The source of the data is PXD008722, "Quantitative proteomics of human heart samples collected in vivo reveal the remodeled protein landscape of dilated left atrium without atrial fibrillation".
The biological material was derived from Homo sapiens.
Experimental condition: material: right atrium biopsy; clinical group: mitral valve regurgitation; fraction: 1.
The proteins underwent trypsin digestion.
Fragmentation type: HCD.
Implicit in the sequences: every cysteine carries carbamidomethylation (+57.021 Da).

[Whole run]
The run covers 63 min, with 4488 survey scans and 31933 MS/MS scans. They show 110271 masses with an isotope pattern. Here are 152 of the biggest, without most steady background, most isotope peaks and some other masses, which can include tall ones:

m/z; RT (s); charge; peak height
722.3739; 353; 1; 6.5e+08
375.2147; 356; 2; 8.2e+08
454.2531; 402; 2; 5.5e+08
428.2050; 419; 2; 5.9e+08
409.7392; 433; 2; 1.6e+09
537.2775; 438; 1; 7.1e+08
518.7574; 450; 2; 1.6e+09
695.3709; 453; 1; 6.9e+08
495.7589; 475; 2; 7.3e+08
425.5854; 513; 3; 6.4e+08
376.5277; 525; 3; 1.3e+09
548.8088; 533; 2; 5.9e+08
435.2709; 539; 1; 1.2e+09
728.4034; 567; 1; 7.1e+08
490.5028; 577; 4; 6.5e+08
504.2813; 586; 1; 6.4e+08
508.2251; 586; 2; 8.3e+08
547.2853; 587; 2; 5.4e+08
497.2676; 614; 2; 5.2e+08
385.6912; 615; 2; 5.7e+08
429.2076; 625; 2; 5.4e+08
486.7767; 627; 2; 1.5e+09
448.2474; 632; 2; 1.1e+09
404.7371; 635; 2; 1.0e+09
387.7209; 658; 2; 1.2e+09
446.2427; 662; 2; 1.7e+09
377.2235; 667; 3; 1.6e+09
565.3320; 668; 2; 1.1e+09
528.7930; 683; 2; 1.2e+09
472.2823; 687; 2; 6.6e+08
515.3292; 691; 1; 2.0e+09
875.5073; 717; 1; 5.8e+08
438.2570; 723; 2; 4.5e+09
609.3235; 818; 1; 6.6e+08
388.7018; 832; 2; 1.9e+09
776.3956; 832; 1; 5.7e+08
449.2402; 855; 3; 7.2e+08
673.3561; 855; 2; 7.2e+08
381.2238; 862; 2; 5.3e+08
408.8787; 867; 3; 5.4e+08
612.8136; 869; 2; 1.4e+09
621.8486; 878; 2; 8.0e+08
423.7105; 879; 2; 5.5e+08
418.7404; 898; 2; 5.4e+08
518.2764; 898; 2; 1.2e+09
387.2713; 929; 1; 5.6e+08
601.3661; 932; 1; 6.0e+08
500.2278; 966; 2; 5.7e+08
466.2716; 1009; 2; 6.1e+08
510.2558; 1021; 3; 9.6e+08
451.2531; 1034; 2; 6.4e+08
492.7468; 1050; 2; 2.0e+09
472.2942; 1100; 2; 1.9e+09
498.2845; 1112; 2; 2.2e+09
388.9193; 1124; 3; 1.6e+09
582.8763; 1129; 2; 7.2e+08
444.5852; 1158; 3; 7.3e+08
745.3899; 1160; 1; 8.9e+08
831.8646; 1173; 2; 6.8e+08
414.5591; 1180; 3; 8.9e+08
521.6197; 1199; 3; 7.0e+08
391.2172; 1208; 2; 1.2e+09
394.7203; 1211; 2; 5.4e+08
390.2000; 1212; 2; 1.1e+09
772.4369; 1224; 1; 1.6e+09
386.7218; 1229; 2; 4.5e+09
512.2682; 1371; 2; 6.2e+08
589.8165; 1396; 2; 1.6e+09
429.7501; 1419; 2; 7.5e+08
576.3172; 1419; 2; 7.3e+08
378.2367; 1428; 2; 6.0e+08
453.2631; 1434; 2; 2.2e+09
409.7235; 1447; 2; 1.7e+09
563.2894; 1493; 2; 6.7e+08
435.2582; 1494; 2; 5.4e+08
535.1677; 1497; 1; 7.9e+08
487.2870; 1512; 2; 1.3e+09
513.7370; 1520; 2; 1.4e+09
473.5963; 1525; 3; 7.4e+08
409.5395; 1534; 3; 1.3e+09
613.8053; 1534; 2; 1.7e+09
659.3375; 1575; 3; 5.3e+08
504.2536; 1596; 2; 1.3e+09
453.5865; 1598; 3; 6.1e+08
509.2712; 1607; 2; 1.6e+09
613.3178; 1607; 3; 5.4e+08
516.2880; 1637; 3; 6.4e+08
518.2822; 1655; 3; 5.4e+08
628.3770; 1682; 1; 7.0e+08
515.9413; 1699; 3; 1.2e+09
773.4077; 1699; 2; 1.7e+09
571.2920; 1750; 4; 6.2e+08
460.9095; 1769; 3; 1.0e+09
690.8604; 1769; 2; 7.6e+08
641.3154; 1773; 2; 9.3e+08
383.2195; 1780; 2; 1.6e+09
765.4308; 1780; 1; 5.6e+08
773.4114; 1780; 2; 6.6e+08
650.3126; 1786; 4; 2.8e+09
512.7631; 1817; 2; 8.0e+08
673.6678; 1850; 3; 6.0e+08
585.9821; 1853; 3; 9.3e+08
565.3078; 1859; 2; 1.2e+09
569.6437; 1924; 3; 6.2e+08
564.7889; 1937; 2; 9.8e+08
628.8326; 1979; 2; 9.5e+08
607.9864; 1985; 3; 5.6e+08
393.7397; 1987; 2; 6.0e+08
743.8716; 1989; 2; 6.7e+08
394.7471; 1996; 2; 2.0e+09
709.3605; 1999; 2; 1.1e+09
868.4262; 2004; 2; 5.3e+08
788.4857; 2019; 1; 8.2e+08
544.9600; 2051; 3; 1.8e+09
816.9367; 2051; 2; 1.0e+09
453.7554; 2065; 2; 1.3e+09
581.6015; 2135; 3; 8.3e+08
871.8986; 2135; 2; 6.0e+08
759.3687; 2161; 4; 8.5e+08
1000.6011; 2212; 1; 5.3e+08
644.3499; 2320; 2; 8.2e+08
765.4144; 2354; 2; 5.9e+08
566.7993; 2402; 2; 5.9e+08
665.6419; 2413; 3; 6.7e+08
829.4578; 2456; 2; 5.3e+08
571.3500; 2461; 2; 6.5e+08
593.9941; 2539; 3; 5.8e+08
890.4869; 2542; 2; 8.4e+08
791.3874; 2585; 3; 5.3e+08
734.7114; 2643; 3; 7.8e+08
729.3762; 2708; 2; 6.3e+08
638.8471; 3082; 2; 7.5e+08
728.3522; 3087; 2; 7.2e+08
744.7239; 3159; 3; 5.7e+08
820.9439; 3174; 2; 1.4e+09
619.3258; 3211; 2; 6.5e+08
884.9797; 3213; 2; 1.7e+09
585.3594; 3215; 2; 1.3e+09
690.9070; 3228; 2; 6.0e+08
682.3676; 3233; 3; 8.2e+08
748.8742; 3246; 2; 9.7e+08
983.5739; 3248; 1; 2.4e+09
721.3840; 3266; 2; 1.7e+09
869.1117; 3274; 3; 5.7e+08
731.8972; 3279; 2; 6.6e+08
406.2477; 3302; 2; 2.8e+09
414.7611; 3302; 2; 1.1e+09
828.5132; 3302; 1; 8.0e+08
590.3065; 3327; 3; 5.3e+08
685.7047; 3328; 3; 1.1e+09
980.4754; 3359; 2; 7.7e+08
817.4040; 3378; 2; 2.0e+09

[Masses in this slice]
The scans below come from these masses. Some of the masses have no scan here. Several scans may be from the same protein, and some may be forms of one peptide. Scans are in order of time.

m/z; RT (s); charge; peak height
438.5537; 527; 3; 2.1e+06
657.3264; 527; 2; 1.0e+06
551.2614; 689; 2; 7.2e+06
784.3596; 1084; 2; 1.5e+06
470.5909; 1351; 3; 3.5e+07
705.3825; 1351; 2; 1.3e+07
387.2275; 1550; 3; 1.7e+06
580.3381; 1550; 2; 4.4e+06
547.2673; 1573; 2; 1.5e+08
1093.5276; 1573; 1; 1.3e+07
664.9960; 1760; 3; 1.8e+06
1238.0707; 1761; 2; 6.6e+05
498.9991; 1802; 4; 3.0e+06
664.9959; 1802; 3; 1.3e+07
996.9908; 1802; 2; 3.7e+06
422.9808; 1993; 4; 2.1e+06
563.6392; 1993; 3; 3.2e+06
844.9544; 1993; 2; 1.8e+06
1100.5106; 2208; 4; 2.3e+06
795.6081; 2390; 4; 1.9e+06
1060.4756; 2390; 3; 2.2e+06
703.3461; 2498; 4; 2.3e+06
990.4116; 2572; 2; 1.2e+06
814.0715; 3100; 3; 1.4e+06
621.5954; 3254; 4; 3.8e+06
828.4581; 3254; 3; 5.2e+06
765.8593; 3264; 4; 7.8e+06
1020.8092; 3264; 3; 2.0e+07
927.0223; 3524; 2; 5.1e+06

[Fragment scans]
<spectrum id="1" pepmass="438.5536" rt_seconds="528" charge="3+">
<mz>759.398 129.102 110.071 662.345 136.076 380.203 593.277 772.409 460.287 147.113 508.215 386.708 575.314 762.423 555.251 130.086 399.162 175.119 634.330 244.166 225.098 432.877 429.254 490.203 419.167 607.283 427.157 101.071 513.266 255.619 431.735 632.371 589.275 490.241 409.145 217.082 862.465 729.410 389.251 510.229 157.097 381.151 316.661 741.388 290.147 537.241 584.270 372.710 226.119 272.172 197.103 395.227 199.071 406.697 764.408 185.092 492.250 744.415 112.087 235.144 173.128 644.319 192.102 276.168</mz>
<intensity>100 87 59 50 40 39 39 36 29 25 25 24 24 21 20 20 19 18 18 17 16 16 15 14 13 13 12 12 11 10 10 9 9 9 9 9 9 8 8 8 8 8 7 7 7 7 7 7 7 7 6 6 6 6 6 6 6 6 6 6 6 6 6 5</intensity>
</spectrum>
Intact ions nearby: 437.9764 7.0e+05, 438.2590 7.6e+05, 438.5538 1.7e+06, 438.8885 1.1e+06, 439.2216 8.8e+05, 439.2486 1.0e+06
Peak assignments: immonium H at 110.071; immonium R-NH3 at 112.087; internal-PS-CO at 157.097; y(1) at 175.119; internal-PS at 185.092; internal-SH-CO at 197.103; internal-SH at 225.098; y(2) at 276.168; y(7)++ at 380.203; y(3) at 389.251; b(8)-NH3++ at 419.167; internal-SDSH at 427.157; prec-NH3+++ at 432.877; y(4) at 460.287; y(9)++ at 492.250; b(5)-H2O at 537.241; b(5) at 555.251; y(5) at 575.314; y(11)-H2O++ at 584.270; y(11)++ at 593.277; y(6) at 662.345; y(7)-H2O at 741.388; y(7) at 759.398
Candidates, best first:
  KSDSHPSDALTR (firm)

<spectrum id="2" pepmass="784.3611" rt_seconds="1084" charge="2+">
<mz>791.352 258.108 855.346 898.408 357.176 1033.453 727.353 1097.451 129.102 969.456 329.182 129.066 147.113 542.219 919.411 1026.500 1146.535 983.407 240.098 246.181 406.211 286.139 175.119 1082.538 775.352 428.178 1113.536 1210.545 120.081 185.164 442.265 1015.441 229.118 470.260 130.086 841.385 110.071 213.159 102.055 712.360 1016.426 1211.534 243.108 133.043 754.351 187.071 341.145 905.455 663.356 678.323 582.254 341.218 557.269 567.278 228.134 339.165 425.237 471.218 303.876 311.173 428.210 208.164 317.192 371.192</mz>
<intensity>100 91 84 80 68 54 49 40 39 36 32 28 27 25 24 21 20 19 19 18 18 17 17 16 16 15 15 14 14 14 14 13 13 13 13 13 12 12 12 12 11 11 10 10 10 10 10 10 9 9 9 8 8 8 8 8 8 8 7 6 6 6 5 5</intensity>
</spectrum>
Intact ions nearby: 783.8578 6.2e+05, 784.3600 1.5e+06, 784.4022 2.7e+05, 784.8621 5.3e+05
Peak assignments: immonium F at 120.081; y(1)-H2O at 129.102; y(1)-NH3 at 130.086; immonium C(cam) at 133.043; y(1) at 147.113; b(2) at 240.098; y(2) at 246.181; b(3) at 341.145; y(3) at 406.211; b(5) at 542.219; y(10)++ at 557.269; y(6) at 754.351; prec-H2O++ at 775.352; y(7) at 841.385; y(8) at 898.408; b(10) at 1015.441; y(9) at 1026.500; y(10) at 1113.536; y(11)-NH3 at 1210.545
Candidates, best first:
  [-17.0265]-QQTNSKGSSNFCVK (firm)

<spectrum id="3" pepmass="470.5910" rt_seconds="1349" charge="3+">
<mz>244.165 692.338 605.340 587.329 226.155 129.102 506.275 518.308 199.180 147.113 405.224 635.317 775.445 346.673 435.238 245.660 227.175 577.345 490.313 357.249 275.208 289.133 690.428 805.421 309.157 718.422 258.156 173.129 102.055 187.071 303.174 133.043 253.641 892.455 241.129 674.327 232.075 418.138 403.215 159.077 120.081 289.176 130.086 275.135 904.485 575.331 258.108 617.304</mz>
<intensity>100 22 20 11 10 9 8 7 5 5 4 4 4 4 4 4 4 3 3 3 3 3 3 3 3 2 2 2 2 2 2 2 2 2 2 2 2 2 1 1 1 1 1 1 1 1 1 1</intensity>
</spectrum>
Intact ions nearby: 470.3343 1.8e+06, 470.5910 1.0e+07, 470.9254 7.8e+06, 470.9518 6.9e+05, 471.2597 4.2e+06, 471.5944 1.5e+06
Peak assignments: immonium E at 102.055; immonium F at 120.081; y(1)-H2O at 129.102; y(1)-NH3 at 130.086; immonium C(cam) at 133.043; y(1) at 147.113; internal-GE-CO at 159.077; internal-GE at 187.071; internal-AC at 232.075; b(2)-NH3 at 241.129; y(4)++ at 253.641; internal-GEA at 258.108; b(2) at 258.156; y(2) at 275.208; internal-CK at 289.133; b(5)++ at 303.174; y(5)-H2O++ at 309.157; y(6)++ at 346.673; y(7)++ at 403.215; b(3) at 405.224; internal-GEAC at 418.138; y(3) at 435.238; a(4) at 490.313; y(4) at 506.275; b(4) at 518.308; a(5) at 577.345; b(5)-H2O at 587.329; b(5) at 605.340; y(5)-H2O at 617.304; y(5) at 635.317; y(6)-H2O at 674.327; a(6) at 690.428; y(6) at 692.338; b(6) at 718.422; b(7) at 775.445; y(7) at 805.421; y(8) at 892.455; b(8) at 904.485
Candidates, best first:
  TRFISLGEACKK (firm)

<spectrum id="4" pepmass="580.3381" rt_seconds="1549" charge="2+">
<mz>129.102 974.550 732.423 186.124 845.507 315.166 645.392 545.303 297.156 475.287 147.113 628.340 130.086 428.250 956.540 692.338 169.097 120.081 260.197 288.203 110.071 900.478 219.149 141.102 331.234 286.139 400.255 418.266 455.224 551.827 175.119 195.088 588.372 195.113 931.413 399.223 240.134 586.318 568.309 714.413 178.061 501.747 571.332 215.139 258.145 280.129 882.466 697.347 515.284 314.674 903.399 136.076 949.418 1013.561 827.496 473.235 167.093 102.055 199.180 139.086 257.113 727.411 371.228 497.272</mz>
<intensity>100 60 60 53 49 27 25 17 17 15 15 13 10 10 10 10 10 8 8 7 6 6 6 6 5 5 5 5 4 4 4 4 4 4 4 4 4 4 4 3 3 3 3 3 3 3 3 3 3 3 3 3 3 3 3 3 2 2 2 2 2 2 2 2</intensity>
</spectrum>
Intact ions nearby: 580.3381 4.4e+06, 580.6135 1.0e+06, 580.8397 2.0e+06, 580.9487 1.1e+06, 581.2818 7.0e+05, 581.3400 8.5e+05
Peak assignments: immonium E at 102.055; y(1)-H2O at 129.102; y(1)-NH3 at 130.086; y(1) at 147.113; b(2)-NH3 at 169.097; b(2) at 186.124; internal-KE-H2O at 240.134; internal-KE at 258.145; y(2) at 260.197; b(3)-H2O at 297.156; b(3) at 315.166; y(3) at 331.234; internal-KEL at 371.228; y(4)-H2O at 400.255; y(4) at 418.266; b(4) at 428.250; y(5) at 475.287; b(5)-H2O at 497.272; b(5) at 515.284; y(11)++ at 551.827; prec-H2O++ at 571.332; y(6) at 588.372; y(7) at 645.392; y(8)-H2O at 714.413; y(8) at 732.423; y(9)-H2O at 827.496; y(9) at 845.507; b(10)-H2O at 882.466; b(10) at 900.478; y(10)-H2O at 956.540; y(10) at 974.550; b(11) at 1013.561
Candidates, best first:
  GKELSGLGSALK (firm)

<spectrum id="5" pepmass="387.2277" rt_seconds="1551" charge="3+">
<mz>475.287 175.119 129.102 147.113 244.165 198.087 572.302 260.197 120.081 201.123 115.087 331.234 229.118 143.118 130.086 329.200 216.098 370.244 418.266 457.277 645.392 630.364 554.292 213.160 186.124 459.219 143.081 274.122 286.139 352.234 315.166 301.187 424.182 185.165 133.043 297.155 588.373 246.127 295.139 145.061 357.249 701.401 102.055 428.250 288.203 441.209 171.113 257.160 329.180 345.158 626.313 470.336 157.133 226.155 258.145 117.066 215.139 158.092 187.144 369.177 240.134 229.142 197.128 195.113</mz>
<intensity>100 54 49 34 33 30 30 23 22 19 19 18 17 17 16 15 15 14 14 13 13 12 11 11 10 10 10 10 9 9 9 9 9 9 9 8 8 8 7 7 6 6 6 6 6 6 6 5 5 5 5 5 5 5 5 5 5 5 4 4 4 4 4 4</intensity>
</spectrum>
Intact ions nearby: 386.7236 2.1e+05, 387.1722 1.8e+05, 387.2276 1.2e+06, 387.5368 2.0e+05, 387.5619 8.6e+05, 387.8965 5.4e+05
The same neutral mass as scan 4, at another charge and at about the same time. Recurring here: scan 4's b(4), y(1), y(2), y(3), y(4), y(5), y(6) and y(7).
Peak assignments: immonium E at 102.055; y(1)-H2O at 129.102; y(1)-NH3 at 130.086; y(1) at 147.113; b(2) at 186.124; internal-GSA-H2O at 198.087; y(4)-NH3++ at 201.123; internal-GSA at 216.098; y(5)-H2O++ at 229.142; b(5)++ at 258.145; y(2) at 260.197; b(3)-H2O at 297.155; b(3) at 315.166; internal-LGSA at 329.180; y(3) at 331.234; y(4) at 418.266; b(4) at 428.250; y(5)-H2O at 457.277; y(5) at 475.287; b(6)-H2O at 554.292; b(6) at 572.302; y(6) at 588.373; y(7) at 645.392
Candidates, best first:
  GKELSGLGSALK (firm)

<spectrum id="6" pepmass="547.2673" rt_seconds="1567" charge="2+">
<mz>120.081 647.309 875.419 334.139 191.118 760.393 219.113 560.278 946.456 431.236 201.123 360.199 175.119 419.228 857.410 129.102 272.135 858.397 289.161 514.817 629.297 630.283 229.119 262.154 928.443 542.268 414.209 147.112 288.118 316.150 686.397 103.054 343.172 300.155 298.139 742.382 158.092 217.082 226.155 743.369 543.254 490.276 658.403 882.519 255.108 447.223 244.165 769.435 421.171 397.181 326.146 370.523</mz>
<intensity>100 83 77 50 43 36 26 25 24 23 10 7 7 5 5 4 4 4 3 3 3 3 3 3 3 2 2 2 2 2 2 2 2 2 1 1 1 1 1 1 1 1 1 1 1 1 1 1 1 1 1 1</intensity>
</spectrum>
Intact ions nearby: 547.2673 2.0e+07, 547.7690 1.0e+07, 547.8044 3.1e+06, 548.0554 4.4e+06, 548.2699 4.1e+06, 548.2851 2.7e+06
Peak assignments: immonium F at 120.081; y(1)-NH3 at 158.092; y(1) at 175.119; a(2) at 191.118; internal-LS at 201.123; internal-SE at 217.082; b(2) at 219.113; internal-DL at 229.119; y(2)-NH3 at 272.135; internal-SEA at 288.118; y(2) at 289.161; internal-DLS-H2O at 298.139; internal-ADL at 300.155; internal-DLS at 316.150; b(3) at 334.139; y(3)-NH3 at 343.172; y(3) at 360.199; y(4)-NH3 at 414.209; a(4) at 419.228; y(4) at 431.236; b(4) at 447.223; y(5)-H2O at 542.268; y(5)-NH3 at 543.254; y(5) at 560.278; y(6)-H2O at 629.297; y(6)-NH3 at 630.283; y(6) at 647.309; y(7)-H2O at 742.382; y(7)-NH3 at 743.369; y(7) at 760.393; y(8)-H2O at 857.410; y(8)-NH3 at 858.397; y(8) at 875.419; y(9)-H2O at 928.443; y(9) at 946.456
Candidates, best first:
  FADLSEAANR (firm)

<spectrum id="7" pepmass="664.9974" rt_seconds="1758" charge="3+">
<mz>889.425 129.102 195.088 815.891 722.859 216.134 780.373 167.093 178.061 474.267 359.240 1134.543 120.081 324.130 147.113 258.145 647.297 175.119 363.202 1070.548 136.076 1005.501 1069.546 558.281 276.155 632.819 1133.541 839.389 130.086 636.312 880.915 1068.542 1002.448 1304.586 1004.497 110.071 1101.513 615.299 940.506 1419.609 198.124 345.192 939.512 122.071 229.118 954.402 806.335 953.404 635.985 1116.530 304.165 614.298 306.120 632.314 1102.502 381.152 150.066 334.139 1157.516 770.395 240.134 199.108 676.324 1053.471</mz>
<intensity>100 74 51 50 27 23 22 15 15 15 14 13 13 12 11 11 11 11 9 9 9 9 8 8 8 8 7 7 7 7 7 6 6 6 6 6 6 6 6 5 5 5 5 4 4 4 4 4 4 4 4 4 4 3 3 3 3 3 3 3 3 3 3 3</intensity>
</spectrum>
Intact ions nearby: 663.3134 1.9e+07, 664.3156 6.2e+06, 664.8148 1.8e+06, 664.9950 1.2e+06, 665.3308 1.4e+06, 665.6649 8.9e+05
Peak assignments: immonium F at 120.081; y(1) at 175.119; b(2)-H2O at 198.124; b(2)-NH3 at 199.108; b(2) at 216.134; internal-DL at 229.118; internal-FAD at 334.139; b(3)-H2O at 345.192; y(3) at 359.240; b(3) at 363.202; y(4) at 474.267; y(10)++ at 558.281; y(17)+++ at 635.985; y(13)++ at 722.859; y(14)++ at 780.373; y(15)++ at 815.891; y(16)-NH3++ at 880.915; y(16)++ at 889.425; b(11)-H2O at 1116.530; b(11) at 1134.543
Candidates, best first:
  SKFADLSEAANRNN[+0.9840]DALR (fair)
  SKFADLSEAANRN[+0.9840]NDALR (speculative)
  SKFADLSEAAN[+0.9840]RNNDALR (speculative)

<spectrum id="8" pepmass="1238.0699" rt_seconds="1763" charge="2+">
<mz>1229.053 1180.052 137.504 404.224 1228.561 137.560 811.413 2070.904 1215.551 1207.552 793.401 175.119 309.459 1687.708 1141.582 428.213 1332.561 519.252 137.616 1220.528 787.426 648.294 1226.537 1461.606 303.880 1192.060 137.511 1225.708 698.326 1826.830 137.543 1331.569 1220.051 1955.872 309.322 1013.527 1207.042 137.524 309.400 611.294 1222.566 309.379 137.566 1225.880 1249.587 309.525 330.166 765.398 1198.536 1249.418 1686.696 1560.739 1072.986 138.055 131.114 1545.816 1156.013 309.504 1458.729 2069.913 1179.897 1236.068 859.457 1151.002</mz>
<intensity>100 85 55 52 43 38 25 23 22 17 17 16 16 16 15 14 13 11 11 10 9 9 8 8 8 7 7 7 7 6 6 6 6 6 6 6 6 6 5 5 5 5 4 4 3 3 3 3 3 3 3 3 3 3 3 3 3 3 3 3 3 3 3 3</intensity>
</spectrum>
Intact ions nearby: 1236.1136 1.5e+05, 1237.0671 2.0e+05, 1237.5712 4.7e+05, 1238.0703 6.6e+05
Peak assignments: y(1) at 175.119; b(3) at 330.166; y(3) at 404.224; y(4) at 519.252; y(5) at 648.294; b(7) at 787.426; b(9) at 1013.527; prec-NH3++ at 1228.561; prec-NH3++ iso1 at 1229.053; y(11) at 1331.569; y(11) iso1 at 1332.561; y(14) at 1686.696; y(14) iso1 at 1687.708; b(18) at 2069.913; b(18) iso1 at 2070.904
Candidates, best first:
  DLTLSTRPEEGCSLHEEDTQR via the M+2 peak (good)

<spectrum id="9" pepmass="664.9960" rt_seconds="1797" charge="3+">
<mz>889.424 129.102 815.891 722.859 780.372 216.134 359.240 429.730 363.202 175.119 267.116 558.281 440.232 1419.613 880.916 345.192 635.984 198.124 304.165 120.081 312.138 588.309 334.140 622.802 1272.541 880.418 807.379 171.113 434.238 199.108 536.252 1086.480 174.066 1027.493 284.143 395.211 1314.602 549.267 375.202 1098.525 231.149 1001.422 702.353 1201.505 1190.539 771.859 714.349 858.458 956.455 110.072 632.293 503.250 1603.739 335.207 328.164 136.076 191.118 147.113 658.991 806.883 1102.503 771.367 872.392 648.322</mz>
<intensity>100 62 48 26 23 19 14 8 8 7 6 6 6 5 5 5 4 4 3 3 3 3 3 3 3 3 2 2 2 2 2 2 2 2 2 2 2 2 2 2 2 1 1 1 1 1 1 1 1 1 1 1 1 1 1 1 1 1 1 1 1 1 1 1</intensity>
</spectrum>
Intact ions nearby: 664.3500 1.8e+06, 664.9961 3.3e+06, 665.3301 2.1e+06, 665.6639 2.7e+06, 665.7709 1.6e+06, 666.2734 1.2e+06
Peak assignments: immonium F at 120.081; y(1) at 175.119; b(2)-H2O at 198.124; b(2)-NH3 at 199.108; b(2) at 216.134; internal-FAD at 334.140; a(3) at 335.207; b(3)-H2O at 345.192; y(3) at 359.240; b(3) at 363.202; y(7)++ at 429.730; b(4) at 434.238; b(5) at 549.267; y(10)++ at 558.281; y(5) at 588.309; y(11)++ at 622.802; y(17)+++ at 635.984; prec-H2O+++ at 658.991; y(6) at 702.353; y(13)-NH3++ at 714.349; y(13)++ at 722.859; y(14)-H2O++ at 771.367; y(14)-NH3++ at 771.859; y(14)++ at 780.372; y(15)-H2O++ at 806.883; y(15)-NH3++ at 807.379; y(15)++ at 815.891; y(7) at 858.458; y(16)-H2O++ at 880.418; y(16)-NH3++ at 880.916; y(16)++ at 889.424; y(8)-NH3 at 956.455; y(9)-NH3 at 1027.493; y(10)-NH3 at 1098.525; y(12)-NH3 at 1314.602
Candidates, best first:
  SKFADLSEAAN[+0.9840]RNNDALR (firm)

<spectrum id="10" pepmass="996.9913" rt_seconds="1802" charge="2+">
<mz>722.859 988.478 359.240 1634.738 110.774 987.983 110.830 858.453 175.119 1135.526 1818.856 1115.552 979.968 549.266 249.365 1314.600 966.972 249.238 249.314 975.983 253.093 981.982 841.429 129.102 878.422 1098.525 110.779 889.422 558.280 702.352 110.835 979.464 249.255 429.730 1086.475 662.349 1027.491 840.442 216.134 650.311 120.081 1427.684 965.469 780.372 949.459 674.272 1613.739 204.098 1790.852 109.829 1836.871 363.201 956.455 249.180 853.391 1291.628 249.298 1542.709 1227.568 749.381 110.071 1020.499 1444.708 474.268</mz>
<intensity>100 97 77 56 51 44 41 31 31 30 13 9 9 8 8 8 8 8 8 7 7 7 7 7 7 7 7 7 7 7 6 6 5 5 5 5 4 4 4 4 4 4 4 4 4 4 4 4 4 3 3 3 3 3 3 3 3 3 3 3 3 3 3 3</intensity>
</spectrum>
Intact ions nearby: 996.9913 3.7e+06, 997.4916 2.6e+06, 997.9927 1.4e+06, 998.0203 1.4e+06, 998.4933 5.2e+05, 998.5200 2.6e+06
The same neutral mass as scan 9, in a different charge state and at about the same time. Recurring here: that scan's y(1), y(3), y(6), y(7), y(10)++, y(13)++, y(14)++ and y(16)++.
Peak assignments: immonium F at 120.081; y(1) at 175.119; b(2) at 216.134; y(3) at 359.240; b(3) at 363.201; y(4) at 474.268; b(5) at 549.266; y(10)++ at 558.280; b(6) at 662.349; y(6) at 702.352; y(13)++ at 722.859; b(7) at 749.381; y(14)++ at 780.372; y(7)-H2O at 840.442; y(7)-NH3 at 841.429; b(16)++ at 853.391; y(7) at 858.453; b(8) at 878.422; y(16)++ at 889.422; b(9) at 949.459; y(8)-NH3 at 956.455; prec-H2O++ at 987.983; prec-NH3++ at 988.478; b(10) at 1020.499; y(9)-NH3 at 1027.491; y(10)-NH3 at 1098.525; y(10) at 1115.552; b(11) at 1135.526; y(11)-NH3 at 1227.568; b(12) at 1291.628; y(12)-NH3 at 1314.600; y(13)-NH3 at 1427.684; y(13) at 1444.708; y(14)-NH3 at 1542.709; y(15)-NH3 at 1613.739; b(15) at 1634.738; a(17) at 1790.852; b(17) at 1818.856
Candidates, best first:
  SKFADLSEAAN[+0.9840]RNNDALR (firm)

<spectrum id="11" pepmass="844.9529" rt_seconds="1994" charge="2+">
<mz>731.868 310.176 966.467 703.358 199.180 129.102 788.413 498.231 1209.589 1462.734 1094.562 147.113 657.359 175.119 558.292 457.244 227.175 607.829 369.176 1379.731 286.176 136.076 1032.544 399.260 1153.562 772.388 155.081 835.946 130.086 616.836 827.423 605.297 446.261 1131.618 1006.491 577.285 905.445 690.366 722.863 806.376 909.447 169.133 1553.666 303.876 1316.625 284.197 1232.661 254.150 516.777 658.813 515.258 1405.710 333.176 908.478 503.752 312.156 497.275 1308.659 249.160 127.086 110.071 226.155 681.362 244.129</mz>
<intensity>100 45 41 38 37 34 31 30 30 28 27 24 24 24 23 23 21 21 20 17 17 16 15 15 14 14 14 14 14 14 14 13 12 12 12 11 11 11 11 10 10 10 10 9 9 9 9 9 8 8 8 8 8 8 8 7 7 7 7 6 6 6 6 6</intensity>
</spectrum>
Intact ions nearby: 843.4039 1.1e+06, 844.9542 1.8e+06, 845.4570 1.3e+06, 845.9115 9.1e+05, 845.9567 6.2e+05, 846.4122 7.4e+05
Peak assignments: immonium H at 110.071; internal-GP-CO at 127.086; y(1)-H2O at 129.102; y(1)-NH3 at 130.086; immonium Y at 136.076; y(1) at 147.113; internal-GP at 155.081; a(2) at 199.180; b(2) at 227.175; internal-DK at 244.129; internal-GPV at 254.150; b(3) at 284.197; y(2) at 310.176; internal-PVD at 312.156; internal-GPVD at 369.176; y(3) at 457.244; internal-PVDKG at 497.275; b(10)++ at 516.777; y(4) at 558.292; y(10)++ at 605.297; b(12)-H2O++ at 607.829; b(12)++ at 616.836; y(5) at 657.359; b(13)-H2O++ at 681.362; b(13)++ at 690.366; y(12)++ at 703.358; y(13)-H2O++ at 722.863; y(13)++ at 731.868; y(6) at 772.388; y(14)++ at 788.413; prec-H2O++ at 835.946; y(7) at 909.447; y(8) at 966.467; b(10) at 1032.544; y(9) at 1094.562; b(11) at 1131.618; y(10) at 1209.589; b(12) at 1232.661; y(11) at 1308.659; b(13) at 1379.731; y(12) at 1405.710; y(13) at 1462.734
Candidates, best first:
  LLGPVDKGHDVTFYK (firm)

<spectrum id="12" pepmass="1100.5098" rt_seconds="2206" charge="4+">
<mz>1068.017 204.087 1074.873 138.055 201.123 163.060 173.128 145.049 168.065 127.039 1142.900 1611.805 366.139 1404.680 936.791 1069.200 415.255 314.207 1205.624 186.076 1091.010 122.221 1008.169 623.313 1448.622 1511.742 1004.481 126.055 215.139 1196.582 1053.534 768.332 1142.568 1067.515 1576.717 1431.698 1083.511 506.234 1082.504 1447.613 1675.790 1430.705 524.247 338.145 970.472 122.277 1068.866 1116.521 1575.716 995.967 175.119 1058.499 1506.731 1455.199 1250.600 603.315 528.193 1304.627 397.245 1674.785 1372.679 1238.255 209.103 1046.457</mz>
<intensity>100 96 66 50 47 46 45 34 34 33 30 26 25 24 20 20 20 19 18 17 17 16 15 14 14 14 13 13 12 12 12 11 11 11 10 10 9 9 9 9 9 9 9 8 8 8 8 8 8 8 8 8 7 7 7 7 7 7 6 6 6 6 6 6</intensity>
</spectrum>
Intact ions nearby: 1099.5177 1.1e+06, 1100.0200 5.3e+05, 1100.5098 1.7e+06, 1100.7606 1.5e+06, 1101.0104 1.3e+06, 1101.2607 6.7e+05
Peak assignments: no ion series assigned
Candidates, best first: no peptide assigned

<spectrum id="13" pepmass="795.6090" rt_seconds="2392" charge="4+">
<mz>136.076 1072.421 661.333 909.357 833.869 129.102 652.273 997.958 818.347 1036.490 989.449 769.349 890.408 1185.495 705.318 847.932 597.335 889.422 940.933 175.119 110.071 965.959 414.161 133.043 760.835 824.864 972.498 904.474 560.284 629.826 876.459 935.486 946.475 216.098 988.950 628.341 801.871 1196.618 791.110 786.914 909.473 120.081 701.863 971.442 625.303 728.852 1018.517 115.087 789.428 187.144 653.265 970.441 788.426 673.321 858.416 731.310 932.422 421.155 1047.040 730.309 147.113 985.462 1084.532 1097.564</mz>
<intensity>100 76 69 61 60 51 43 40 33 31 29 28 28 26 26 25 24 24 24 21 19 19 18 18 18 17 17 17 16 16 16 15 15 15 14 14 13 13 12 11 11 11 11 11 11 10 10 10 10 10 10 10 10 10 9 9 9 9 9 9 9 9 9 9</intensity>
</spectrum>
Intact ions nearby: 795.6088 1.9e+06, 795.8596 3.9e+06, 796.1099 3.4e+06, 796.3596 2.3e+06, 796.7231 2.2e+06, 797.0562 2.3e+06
Peak assignments: immonium C(cam) at 133.043; immonium Y at 136.076; y(1) at 175.119; internal-NT at 216.098; internal-PCY at 421.155; y(5)-CH4SO at 597.335; y(10)++ at 625.303; b(5) at 652.273; y(5) at 661.333; y(11)-CH4SO++ at 673.321; y(11)++ at 705.318; b(6)-H2O at 731.310; y(12)-NH3++ at 760.835; y(12)++ at 769.349; y(6) at 789.428; prec-H2O++++ at 791.110; y(13)-CH4SO++ at 801.871; y(13)-H2O++ at 824.864; y(13)++ at 833.869; y(14)-CH4SO++ at 858.416; y(7) at 876.459; y(14)++ at 890.408; b(7) at 909.357; y(15)-NH3++ at 932.422; y(15)++ at 940.933; y(16)-CH4SO++ at 965.959; y(16)-H2O++ at 988.950; y(16)-NH3++ at 989.449; y(16)++ at 997.958; y(8) at 1036.490; b(8) at 1072.421; b(9) at 1185.495
Candidates, best first:
  KAYCEPCYINTLEQCNVCSKPIM[+15.9949]ER (firm)

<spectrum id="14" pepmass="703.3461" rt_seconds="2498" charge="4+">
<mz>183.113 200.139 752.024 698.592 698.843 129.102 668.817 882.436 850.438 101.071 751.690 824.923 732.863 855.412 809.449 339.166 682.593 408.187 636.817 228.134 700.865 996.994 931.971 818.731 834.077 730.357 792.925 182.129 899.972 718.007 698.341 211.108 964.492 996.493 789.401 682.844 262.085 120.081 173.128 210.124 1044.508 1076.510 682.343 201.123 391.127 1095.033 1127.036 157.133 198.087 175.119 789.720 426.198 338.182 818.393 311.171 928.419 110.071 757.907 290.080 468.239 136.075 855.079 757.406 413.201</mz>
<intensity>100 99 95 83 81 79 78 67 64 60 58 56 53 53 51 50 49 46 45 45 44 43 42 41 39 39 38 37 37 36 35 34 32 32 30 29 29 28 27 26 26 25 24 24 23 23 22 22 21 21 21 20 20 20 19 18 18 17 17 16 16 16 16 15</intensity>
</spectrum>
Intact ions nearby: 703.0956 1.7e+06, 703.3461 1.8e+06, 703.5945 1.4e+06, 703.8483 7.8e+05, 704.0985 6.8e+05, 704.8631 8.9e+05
Peak assignments: a(1) at 101.071; internal-SL-CO at 173.128; y(1) at 175.119; internal-SL-H2O at 183.113; a(2) at 200.139; internal-SL at 201.123; b(2)-H2O at 210.124; b(2)-NH3 at 211.108; b(2) at 228.134; internal-TC at 262.085; internal-CE at 290.080; b(3)-H2O at 338.182; b(3)-NH3 at 339.166; internal-TCE at 391.127; b(4)-NH3 at 426.198; y(7)++ at 468.239; y(11)-CH4SO++ at 636.817; y(11)++ at 668.817; prec-H2O++++ at 698.341; prec-NH3++++ at 698.592; prec-NH3++++ iso1 at 698.843; y(12)-CH4SO++ at 700.865; y(18)+++ at 718.007; y(12)++ at 732.863; y(19)+++ at 751.690; y(19)+++ iso1 at 752.024; y(13)-CH4SO++ at 757.406; y(13)-CH4SO++ iso1 at 757.907; y(13)++ at 789.401; y(14)-CH4SO++ at 792.925; y(21)+++ at 818.393; y(21)+++ iso1 at 818.731; y(14)++ at 824.923; y(15)-CH4SO++ at 850.438; y(15)++ at 882.436; y(16)-CH4SO++ at 899.972; b(8)-H2O at 928.419; y(16)++ at 931.971; y(17)-CH4SO++ at 964.492; y(17)++ at 996.493; y(17)++ iso1 at 996.994; y(18)-CH4SO++ at 1044.508; y(18)++ at 1076.510; y(19)-CH4SO++ at 1095.033; y(19)++ at 1127.036
Candidates, best first:
  QVQSLTCEVDALKGTNESLERQM[+15.9949]R via the M+2 peak (firm)

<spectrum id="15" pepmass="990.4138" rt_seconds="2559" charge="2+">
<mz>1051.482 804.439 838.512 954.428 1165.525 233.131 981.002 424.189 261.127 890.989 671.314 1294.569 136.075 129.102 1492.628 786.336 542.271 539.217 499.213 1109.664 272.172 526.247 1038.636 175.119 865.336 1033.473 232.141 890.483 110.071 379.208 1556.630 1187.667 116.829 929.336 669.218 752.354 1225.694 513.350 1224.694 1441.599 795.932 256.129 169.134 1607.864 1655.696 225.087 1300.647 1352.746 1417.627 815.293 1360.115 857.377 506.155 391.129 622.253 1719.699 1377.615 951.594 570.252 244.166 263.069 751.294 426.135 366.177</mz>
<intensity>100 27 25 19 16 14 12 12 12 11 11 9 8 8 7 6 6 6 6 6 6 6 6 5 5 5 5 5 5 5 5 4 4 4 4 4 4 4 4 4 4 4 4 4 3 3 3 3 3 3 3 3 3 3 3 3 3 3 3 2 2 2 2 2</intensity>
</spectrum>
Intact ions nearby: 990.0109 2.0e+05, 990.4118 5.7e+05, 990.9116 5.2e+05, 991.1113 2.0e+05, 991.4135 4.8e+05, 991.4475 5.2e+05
Peak assignments: immonium Y at 136.075; y(1) at 175.119; y(2) at 232.141; a(2) at 233.131; b(2) at 261.127; internal-DM[+15.9949] at 263.069; y(3) at 379.208; internal-M[+15.9949]EN at 391.129; b(3) at 424.189; internal-YDM[+15.9949] at 426.135; internal-DM[+15.9949]EN at 506.155; y(9)++ at 526.247; b(4) at 539.217; y(4) at 542.271; b(5)-CH4SO at 622.253; y(5) at 671.314; b(6)-CH4SO at 751.294; y(6) at 786.336; b(6) at 815.293; y(7) at 857.377; b(7)-CH4SO at 865.336; b(7) at 929.336; y(8) at 954.428; y(9)-H2O at 1033.473; y(9) at 1051.482; y(10) at 1165.525; y(11) at 1294.569; y(12) at 1441.599; y(13)-CH4SO at 1492.628; y(13) at 1556.630; y(14)-CH4SO at 1655.696; y(14) at 1719.699
Candidates, best first:
  M[+15.9949]LYDM[+15.9949]ENPPADEYFGR (firm)

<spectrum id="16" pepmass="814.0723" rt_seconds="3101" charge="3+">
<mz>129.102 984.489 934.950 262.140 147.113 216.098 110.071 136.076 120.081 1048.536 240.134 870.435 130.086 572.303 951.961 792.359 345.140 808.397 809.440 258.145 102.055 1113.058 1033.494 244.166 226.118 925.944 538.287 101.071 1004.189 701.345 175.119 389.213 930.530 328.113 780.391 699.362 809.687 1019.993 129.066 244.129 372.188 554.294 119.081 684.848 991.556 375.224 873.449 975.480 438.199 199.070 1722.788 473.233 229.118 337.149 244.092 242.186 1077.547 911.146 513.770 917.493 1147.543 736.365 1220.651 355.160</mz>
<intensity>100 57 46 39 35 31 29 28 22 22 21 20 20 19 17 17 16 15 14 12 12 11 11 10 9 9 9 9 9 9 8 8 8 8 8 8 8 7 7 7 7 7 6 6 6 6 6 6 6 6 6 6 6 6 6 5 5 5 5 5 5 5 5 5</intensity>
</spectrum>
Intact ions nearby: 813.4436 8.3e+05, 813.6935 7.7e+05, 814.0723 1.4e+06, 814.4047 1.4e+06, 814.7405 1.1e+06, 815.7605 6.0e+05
Peak assignments: immonium E at 102.055; immonium F at 120.081; y(1)-H2O at 129.102; y(1)-NH3 at 130.086; immonium Y at 136.076; y(1) at 147.113; b(2)-NH3 at 199.070; b(2) at 216.098; internal-VE at 229.118; internal-EK-H2O at 240.134; internal-NE at 244.092; y(2)-H2O at 244.129; internal-EK at 258.145; y(2) at 262.140; b(3)-NH3 at 328.113; b(3) at 345.140; internal-NEK at 372.188; y(3) at 375.224; b(4) at 473.233; y(8)++ at 513.770; y(4) at 538.287; b(5)-H2O at 554.294; b(5) at 572.303; y(11)++ at 684.848; y(17)+++ at 699.362; b(6) at 701.345; y(19)+++ at 780.391; prec-NH3+++ at 808.397; y(7) at 870.435; y(15)-H2O++ at 925.944; y(15)++ at 934.950; b(16)++ at 951.961; y(16)-H2O++ at 975.480; y(16)++ at 984.489; b(17)++ at 1033.494; y(17)++ at 1048.536; y(18)++ at 1113.058; b(19)++ at 1147.543
Candidates, best first:
  TNEKVELQ[+0.9840]ELNDRFANYIDK (good)

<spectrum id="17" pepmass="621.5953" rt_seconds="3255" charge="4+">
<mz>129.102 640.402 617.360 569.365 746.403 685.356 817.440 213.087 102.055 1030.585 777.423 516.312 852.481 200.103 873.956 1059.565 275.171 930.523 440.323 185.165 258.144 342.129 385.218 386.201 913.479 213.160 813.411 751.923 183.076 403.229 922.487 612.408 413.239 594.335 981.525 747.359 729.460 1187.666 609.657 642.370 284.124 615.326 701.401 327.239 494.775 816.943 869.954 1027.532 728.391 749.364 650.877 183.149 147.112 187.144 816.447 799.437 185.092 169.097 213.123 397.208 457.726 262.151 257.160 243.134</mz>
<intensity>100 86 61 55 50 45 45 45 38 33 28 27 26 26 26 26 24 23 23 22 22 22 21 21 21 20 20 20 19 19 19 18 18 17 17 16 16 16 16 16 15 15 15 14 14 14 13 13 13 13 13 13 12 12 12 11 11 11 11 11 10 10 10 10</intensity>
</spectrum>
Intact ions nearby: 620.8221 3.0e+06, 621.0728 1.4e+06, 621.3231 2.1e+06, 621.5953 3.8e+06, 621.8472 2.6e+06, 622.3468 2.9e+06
Peak assignments: immonium E at 102.055; y(1)-H2O at 129.102; y(1) at 147.112; internal-AP at 169.097; internal-PD-CO at 185.092; internal-VL-CO at 185.165; internal-PD at 213.087; internal-VL at 213.160; internal-LE at 243.134; y(2)-H2O at 257.160; y(2)-NH3 at 258.144; y(2) at 275.171; internal-APD at 284.124; b(3) at 327.239; internal-PDE at 342.129; y(3)-H2O at 385.218; y(3)-NH3 at 386.201; y(3) at 403.229; internal-VLEA at 413.239; b(4) at 440.323; y(4) at 516.312; b(5) at 569.365; y(10)++ at 594.335; a(6) at 612.408; y(16)+++ at 615.326; y(5) at 617.360; b(6) at 640.402; y(11)++ at 650.877; y(12)++ at 701.401; y(6)-H2O at 728.391; y(6) at 746.403; y(13)++ at 751.923; b(14)++ at 777.423; y(7)-H2O at 799.437; y(14)++ at 816.447; y(14)++ iso1 at 816.943; y(7) at 817.440; b(8) at 852.481; y(15)++ at 873.956; y(16)-H2O++ at 913.479; y(16)++ at 922.487; y(8) at 930.523; b(9) at 981.525; y(9) at 1059.565; y(10) at 1187.666
Candidates, best first:
  KVVLEAPDETTLKELAETLQQK (firm)

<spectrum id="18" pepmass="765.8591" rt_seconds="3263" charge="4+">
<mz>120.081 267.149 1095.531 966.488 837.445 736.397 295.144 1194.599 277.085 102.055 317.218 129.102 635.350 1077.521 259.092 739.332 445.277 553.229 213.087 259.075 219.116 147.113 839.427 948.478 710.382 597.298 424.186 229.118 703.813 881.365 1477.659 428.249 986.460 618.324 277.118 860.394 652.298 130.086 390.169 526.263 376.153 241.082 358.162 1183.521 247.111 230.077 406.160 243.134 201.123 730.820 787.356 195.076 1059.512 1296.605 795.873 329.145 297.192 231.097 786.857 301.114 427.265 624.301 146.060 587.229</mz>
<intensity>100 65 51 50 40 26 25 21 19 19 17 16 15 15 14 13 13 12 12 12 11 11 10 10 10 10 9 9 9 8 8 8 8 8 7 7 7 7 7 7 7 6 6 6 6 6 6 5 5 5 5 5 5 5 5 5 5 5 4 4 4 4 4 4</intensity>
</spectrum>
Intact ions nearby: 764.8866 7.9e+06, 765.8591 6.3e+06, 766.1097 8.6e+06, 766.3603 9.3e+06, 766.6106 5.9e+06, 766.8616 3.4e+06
Peak assignments: immonium E at 102.055; immonium F at 120.081; y(1)-H2O at 129.102; y(1)-NH3 at 130.086; y(1) at 147.113; internal-EV-CO at 201.123; internal-DP at 213.087; internal-M[+15.9949]V-CO at 219.116; internal-EV at 229.118; internal-ND at 230.077; internal-ET at 231.097; internal-EE-H2O at 241.082; internal-LE at 243.134; internal-M[+15.9949]V at 247.111; internal-EM[+15.9949]-H2O at 259.075; internal-EE at 259.092; a(2) at 267.149; internal-EM[+15.9949] at 277.085; internal-FE at 277.118; b(2) at 295.144; internal-PAK at 297.192; internal-NDA at 301.114; y(3) at 317.218; internal-VND at 329.145; internal-EEV at 358.162; internal-EM[+15.9949]V at 376.153; internal-LEM[+15.9949] at 390.169; internal-FEE at 406.160; b(3) at 424.186; y(4)-H2O at 427.265; y(4)-NH3 at 428.249; y(4) at 445.277; internal-PAKND at 526.263; b(4) at 553.229; internal-PAKNDA at 597.298; y(5)-NH3 at 618.324; a(5) at 624.301; y(5) at 635.350; b(5) at 652.298; b(12)++ at 703.813; b(13)-NH3++ at 730.820; y(6) at 736.397; b(13)++ at 739.332; b(14)-NH3++ at 787.356; b(14)++ at 795.873; y(7) at 837.445; b(15)++ at 860.394; b(7) at 881.365; y(8)-H2O at 948.478; y(8) at 966.488; y(9)-H2O at 1077.521; y(9) at 1095.531; y(10) at 1194.599; b(13) at 1477.659
Candidates, best first:
  FFEEVNDPAKNDALEM[+15.9949]VEETTW[+3.9949]QGLK (good)

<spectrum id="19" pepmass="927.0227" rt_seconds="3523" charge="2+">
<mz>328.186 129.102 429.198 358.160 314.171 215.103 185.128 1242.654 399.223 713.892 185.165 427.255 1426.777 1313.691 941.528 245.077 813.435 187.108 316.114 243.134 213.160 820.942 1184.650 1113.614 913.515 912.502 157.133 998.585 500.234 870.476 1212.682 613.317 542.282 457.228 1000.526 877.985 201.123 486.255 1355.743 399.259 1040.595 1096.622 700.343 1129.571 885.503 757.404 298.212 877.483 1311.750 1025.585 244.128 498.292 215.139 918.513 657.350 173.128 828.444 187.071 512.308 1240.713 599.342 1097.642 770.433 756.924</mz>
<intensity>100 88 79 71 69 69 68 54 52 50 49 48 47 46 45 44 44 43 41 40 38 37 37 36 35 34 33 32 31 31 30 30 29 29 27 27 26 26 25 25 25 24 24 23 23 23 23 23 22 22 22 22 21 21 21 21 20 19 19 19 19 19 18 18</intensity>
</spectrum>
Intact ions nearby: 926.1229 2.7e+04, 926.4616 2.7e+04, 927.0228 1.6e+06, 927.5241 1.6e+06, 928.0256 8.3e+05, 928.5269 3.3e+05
Peak assignments: y(1)-H2O at 129.102; a(2) at 187.108; b(2) at 215.103; b(3) at 328.186; b(4) at 457.228; y(17)++ at 877.483; y(17)++ iso1 at 877.985; prec-NH3++ at 918.513; y(11) at 1097.642; y(12) at 1184.650
Candidates, best first:
  VDIEVLSVLASLGASVH[+15.9949]K (speculative)

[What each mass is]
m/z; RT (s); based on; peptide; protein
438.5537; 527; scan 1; KSDSHPSDALTR; ACADVL
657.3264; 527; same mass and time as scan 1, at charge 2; KSDSHPSDALTR; ACADVL
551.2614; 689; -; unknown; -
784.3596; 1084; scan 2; [-17.0265]-QQTNSKGSSNFCVK; AHCYL1
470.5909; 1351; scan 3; TRFISLGEACKK; C3
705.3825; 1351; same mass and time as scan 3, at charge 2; TRFISLGEACKK; C3
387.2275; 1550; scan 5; GKELSGLGSALK; ACADVL
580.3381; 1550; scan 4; GKELSGLGSALK; ACADVL
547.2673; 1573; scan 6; FADLSEAANR; VIM
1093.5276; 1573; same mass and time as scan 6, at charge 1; FADLSEAANR; VIM
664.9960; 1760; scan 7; SKFADLSEAANRNN[+0.9840]DALR (site uncertain); VIM
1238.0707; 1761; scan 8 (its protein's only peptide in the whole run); DLTLSTRPEEGCSLHEEDTQR via the M+2 peak; TCAP (rests on one peptide)
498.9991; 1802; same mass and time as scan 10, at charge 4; SKFADLSEAAN[+0.9840]RNNDALR; VIM
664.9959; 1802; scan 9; SKFADLSEAAN[+0.9840]RNNDALR; VIM
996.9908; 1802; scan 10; SKFADLSEAAN[+0.9840]RNNDALR; VIM
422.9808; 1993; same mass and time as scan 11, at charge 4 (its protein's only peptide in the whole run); LLGPVDKGHDVTFYK; VSIR (rests on one peptide)
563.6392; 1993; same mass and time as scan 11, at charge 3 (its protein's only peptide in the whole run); LLGPVDKGHDVTFYK; VSIR (rests on one peptide)
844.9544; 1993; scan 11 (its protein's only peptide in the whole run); LLGPVDKGHDVTFYK; VSIR (rests on one peptide)
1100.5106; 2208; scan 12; unknown; -
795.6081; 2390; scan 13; KAYCEPCYINTLEQCNVCSKPIM[+15.9949]ER; LPP
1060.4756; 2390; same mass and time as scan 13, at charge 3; KAYCEPCYINTLEQCNVCSKPIM[+15.9949]ER; LPP
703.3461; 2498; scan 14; QVQSLTCEVDALKGTNESLERQM[+15.9949]R via the M+2 peak; VIM
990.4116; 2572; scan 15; M[+15.9949]LYDM[+15.9949]ENPPADEYFGR; LPP
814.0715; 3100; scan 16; TNEKVELQ[+0.9840]ELNDRFANYIDK; VIM
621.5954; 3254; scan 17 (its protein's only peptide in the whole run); KVVLEAPDETTLKELAETLQQK; PTRHD1 (rests on one peptide)
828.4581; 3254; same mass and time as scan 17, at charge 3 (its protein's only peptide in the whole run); KVVLEAPDETTLKELAETLQQK; PTRHD1 (rests on one peptide)
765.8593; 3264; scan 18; FFEEVNDPAKNDALEM[+15.9949]VEETTW[+3.9949]QGLK; ACADVL
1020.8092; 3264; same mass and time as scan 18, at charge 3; FFEEVNDPAKNDALEM[+15.9949]VEETTW[+3.9949]QGLK; ACADVL
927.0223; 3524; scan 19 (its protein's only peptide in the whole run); VDIEVLSVLASLGASVH[+15.9949]K (only a guess); ADSL, if the peptide is right (rests on one peptide)

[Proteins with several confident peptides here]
- Scans 1, 4, 5 and 18: 3 peptides of Very long-chain specific acyl-CoA dehydrogenase, mitochondrial (ACADVL, P49748). These scans cover residues 51-62, 112-137 and 481-492 of its 655 residues.
- Scans 6, 7, 9, 10, 14 and 16: 4 peptides of Vimentin (VIM, P08670). These scans cover residues 101-120, 293-310 and 322-345 of its 466 residues.
- Scans 13 and 15: 2 peptides of Lipoma-preferred partner (LPP, Q93052). These scans cover residues 400-415 and 462-486 of its 612 residues.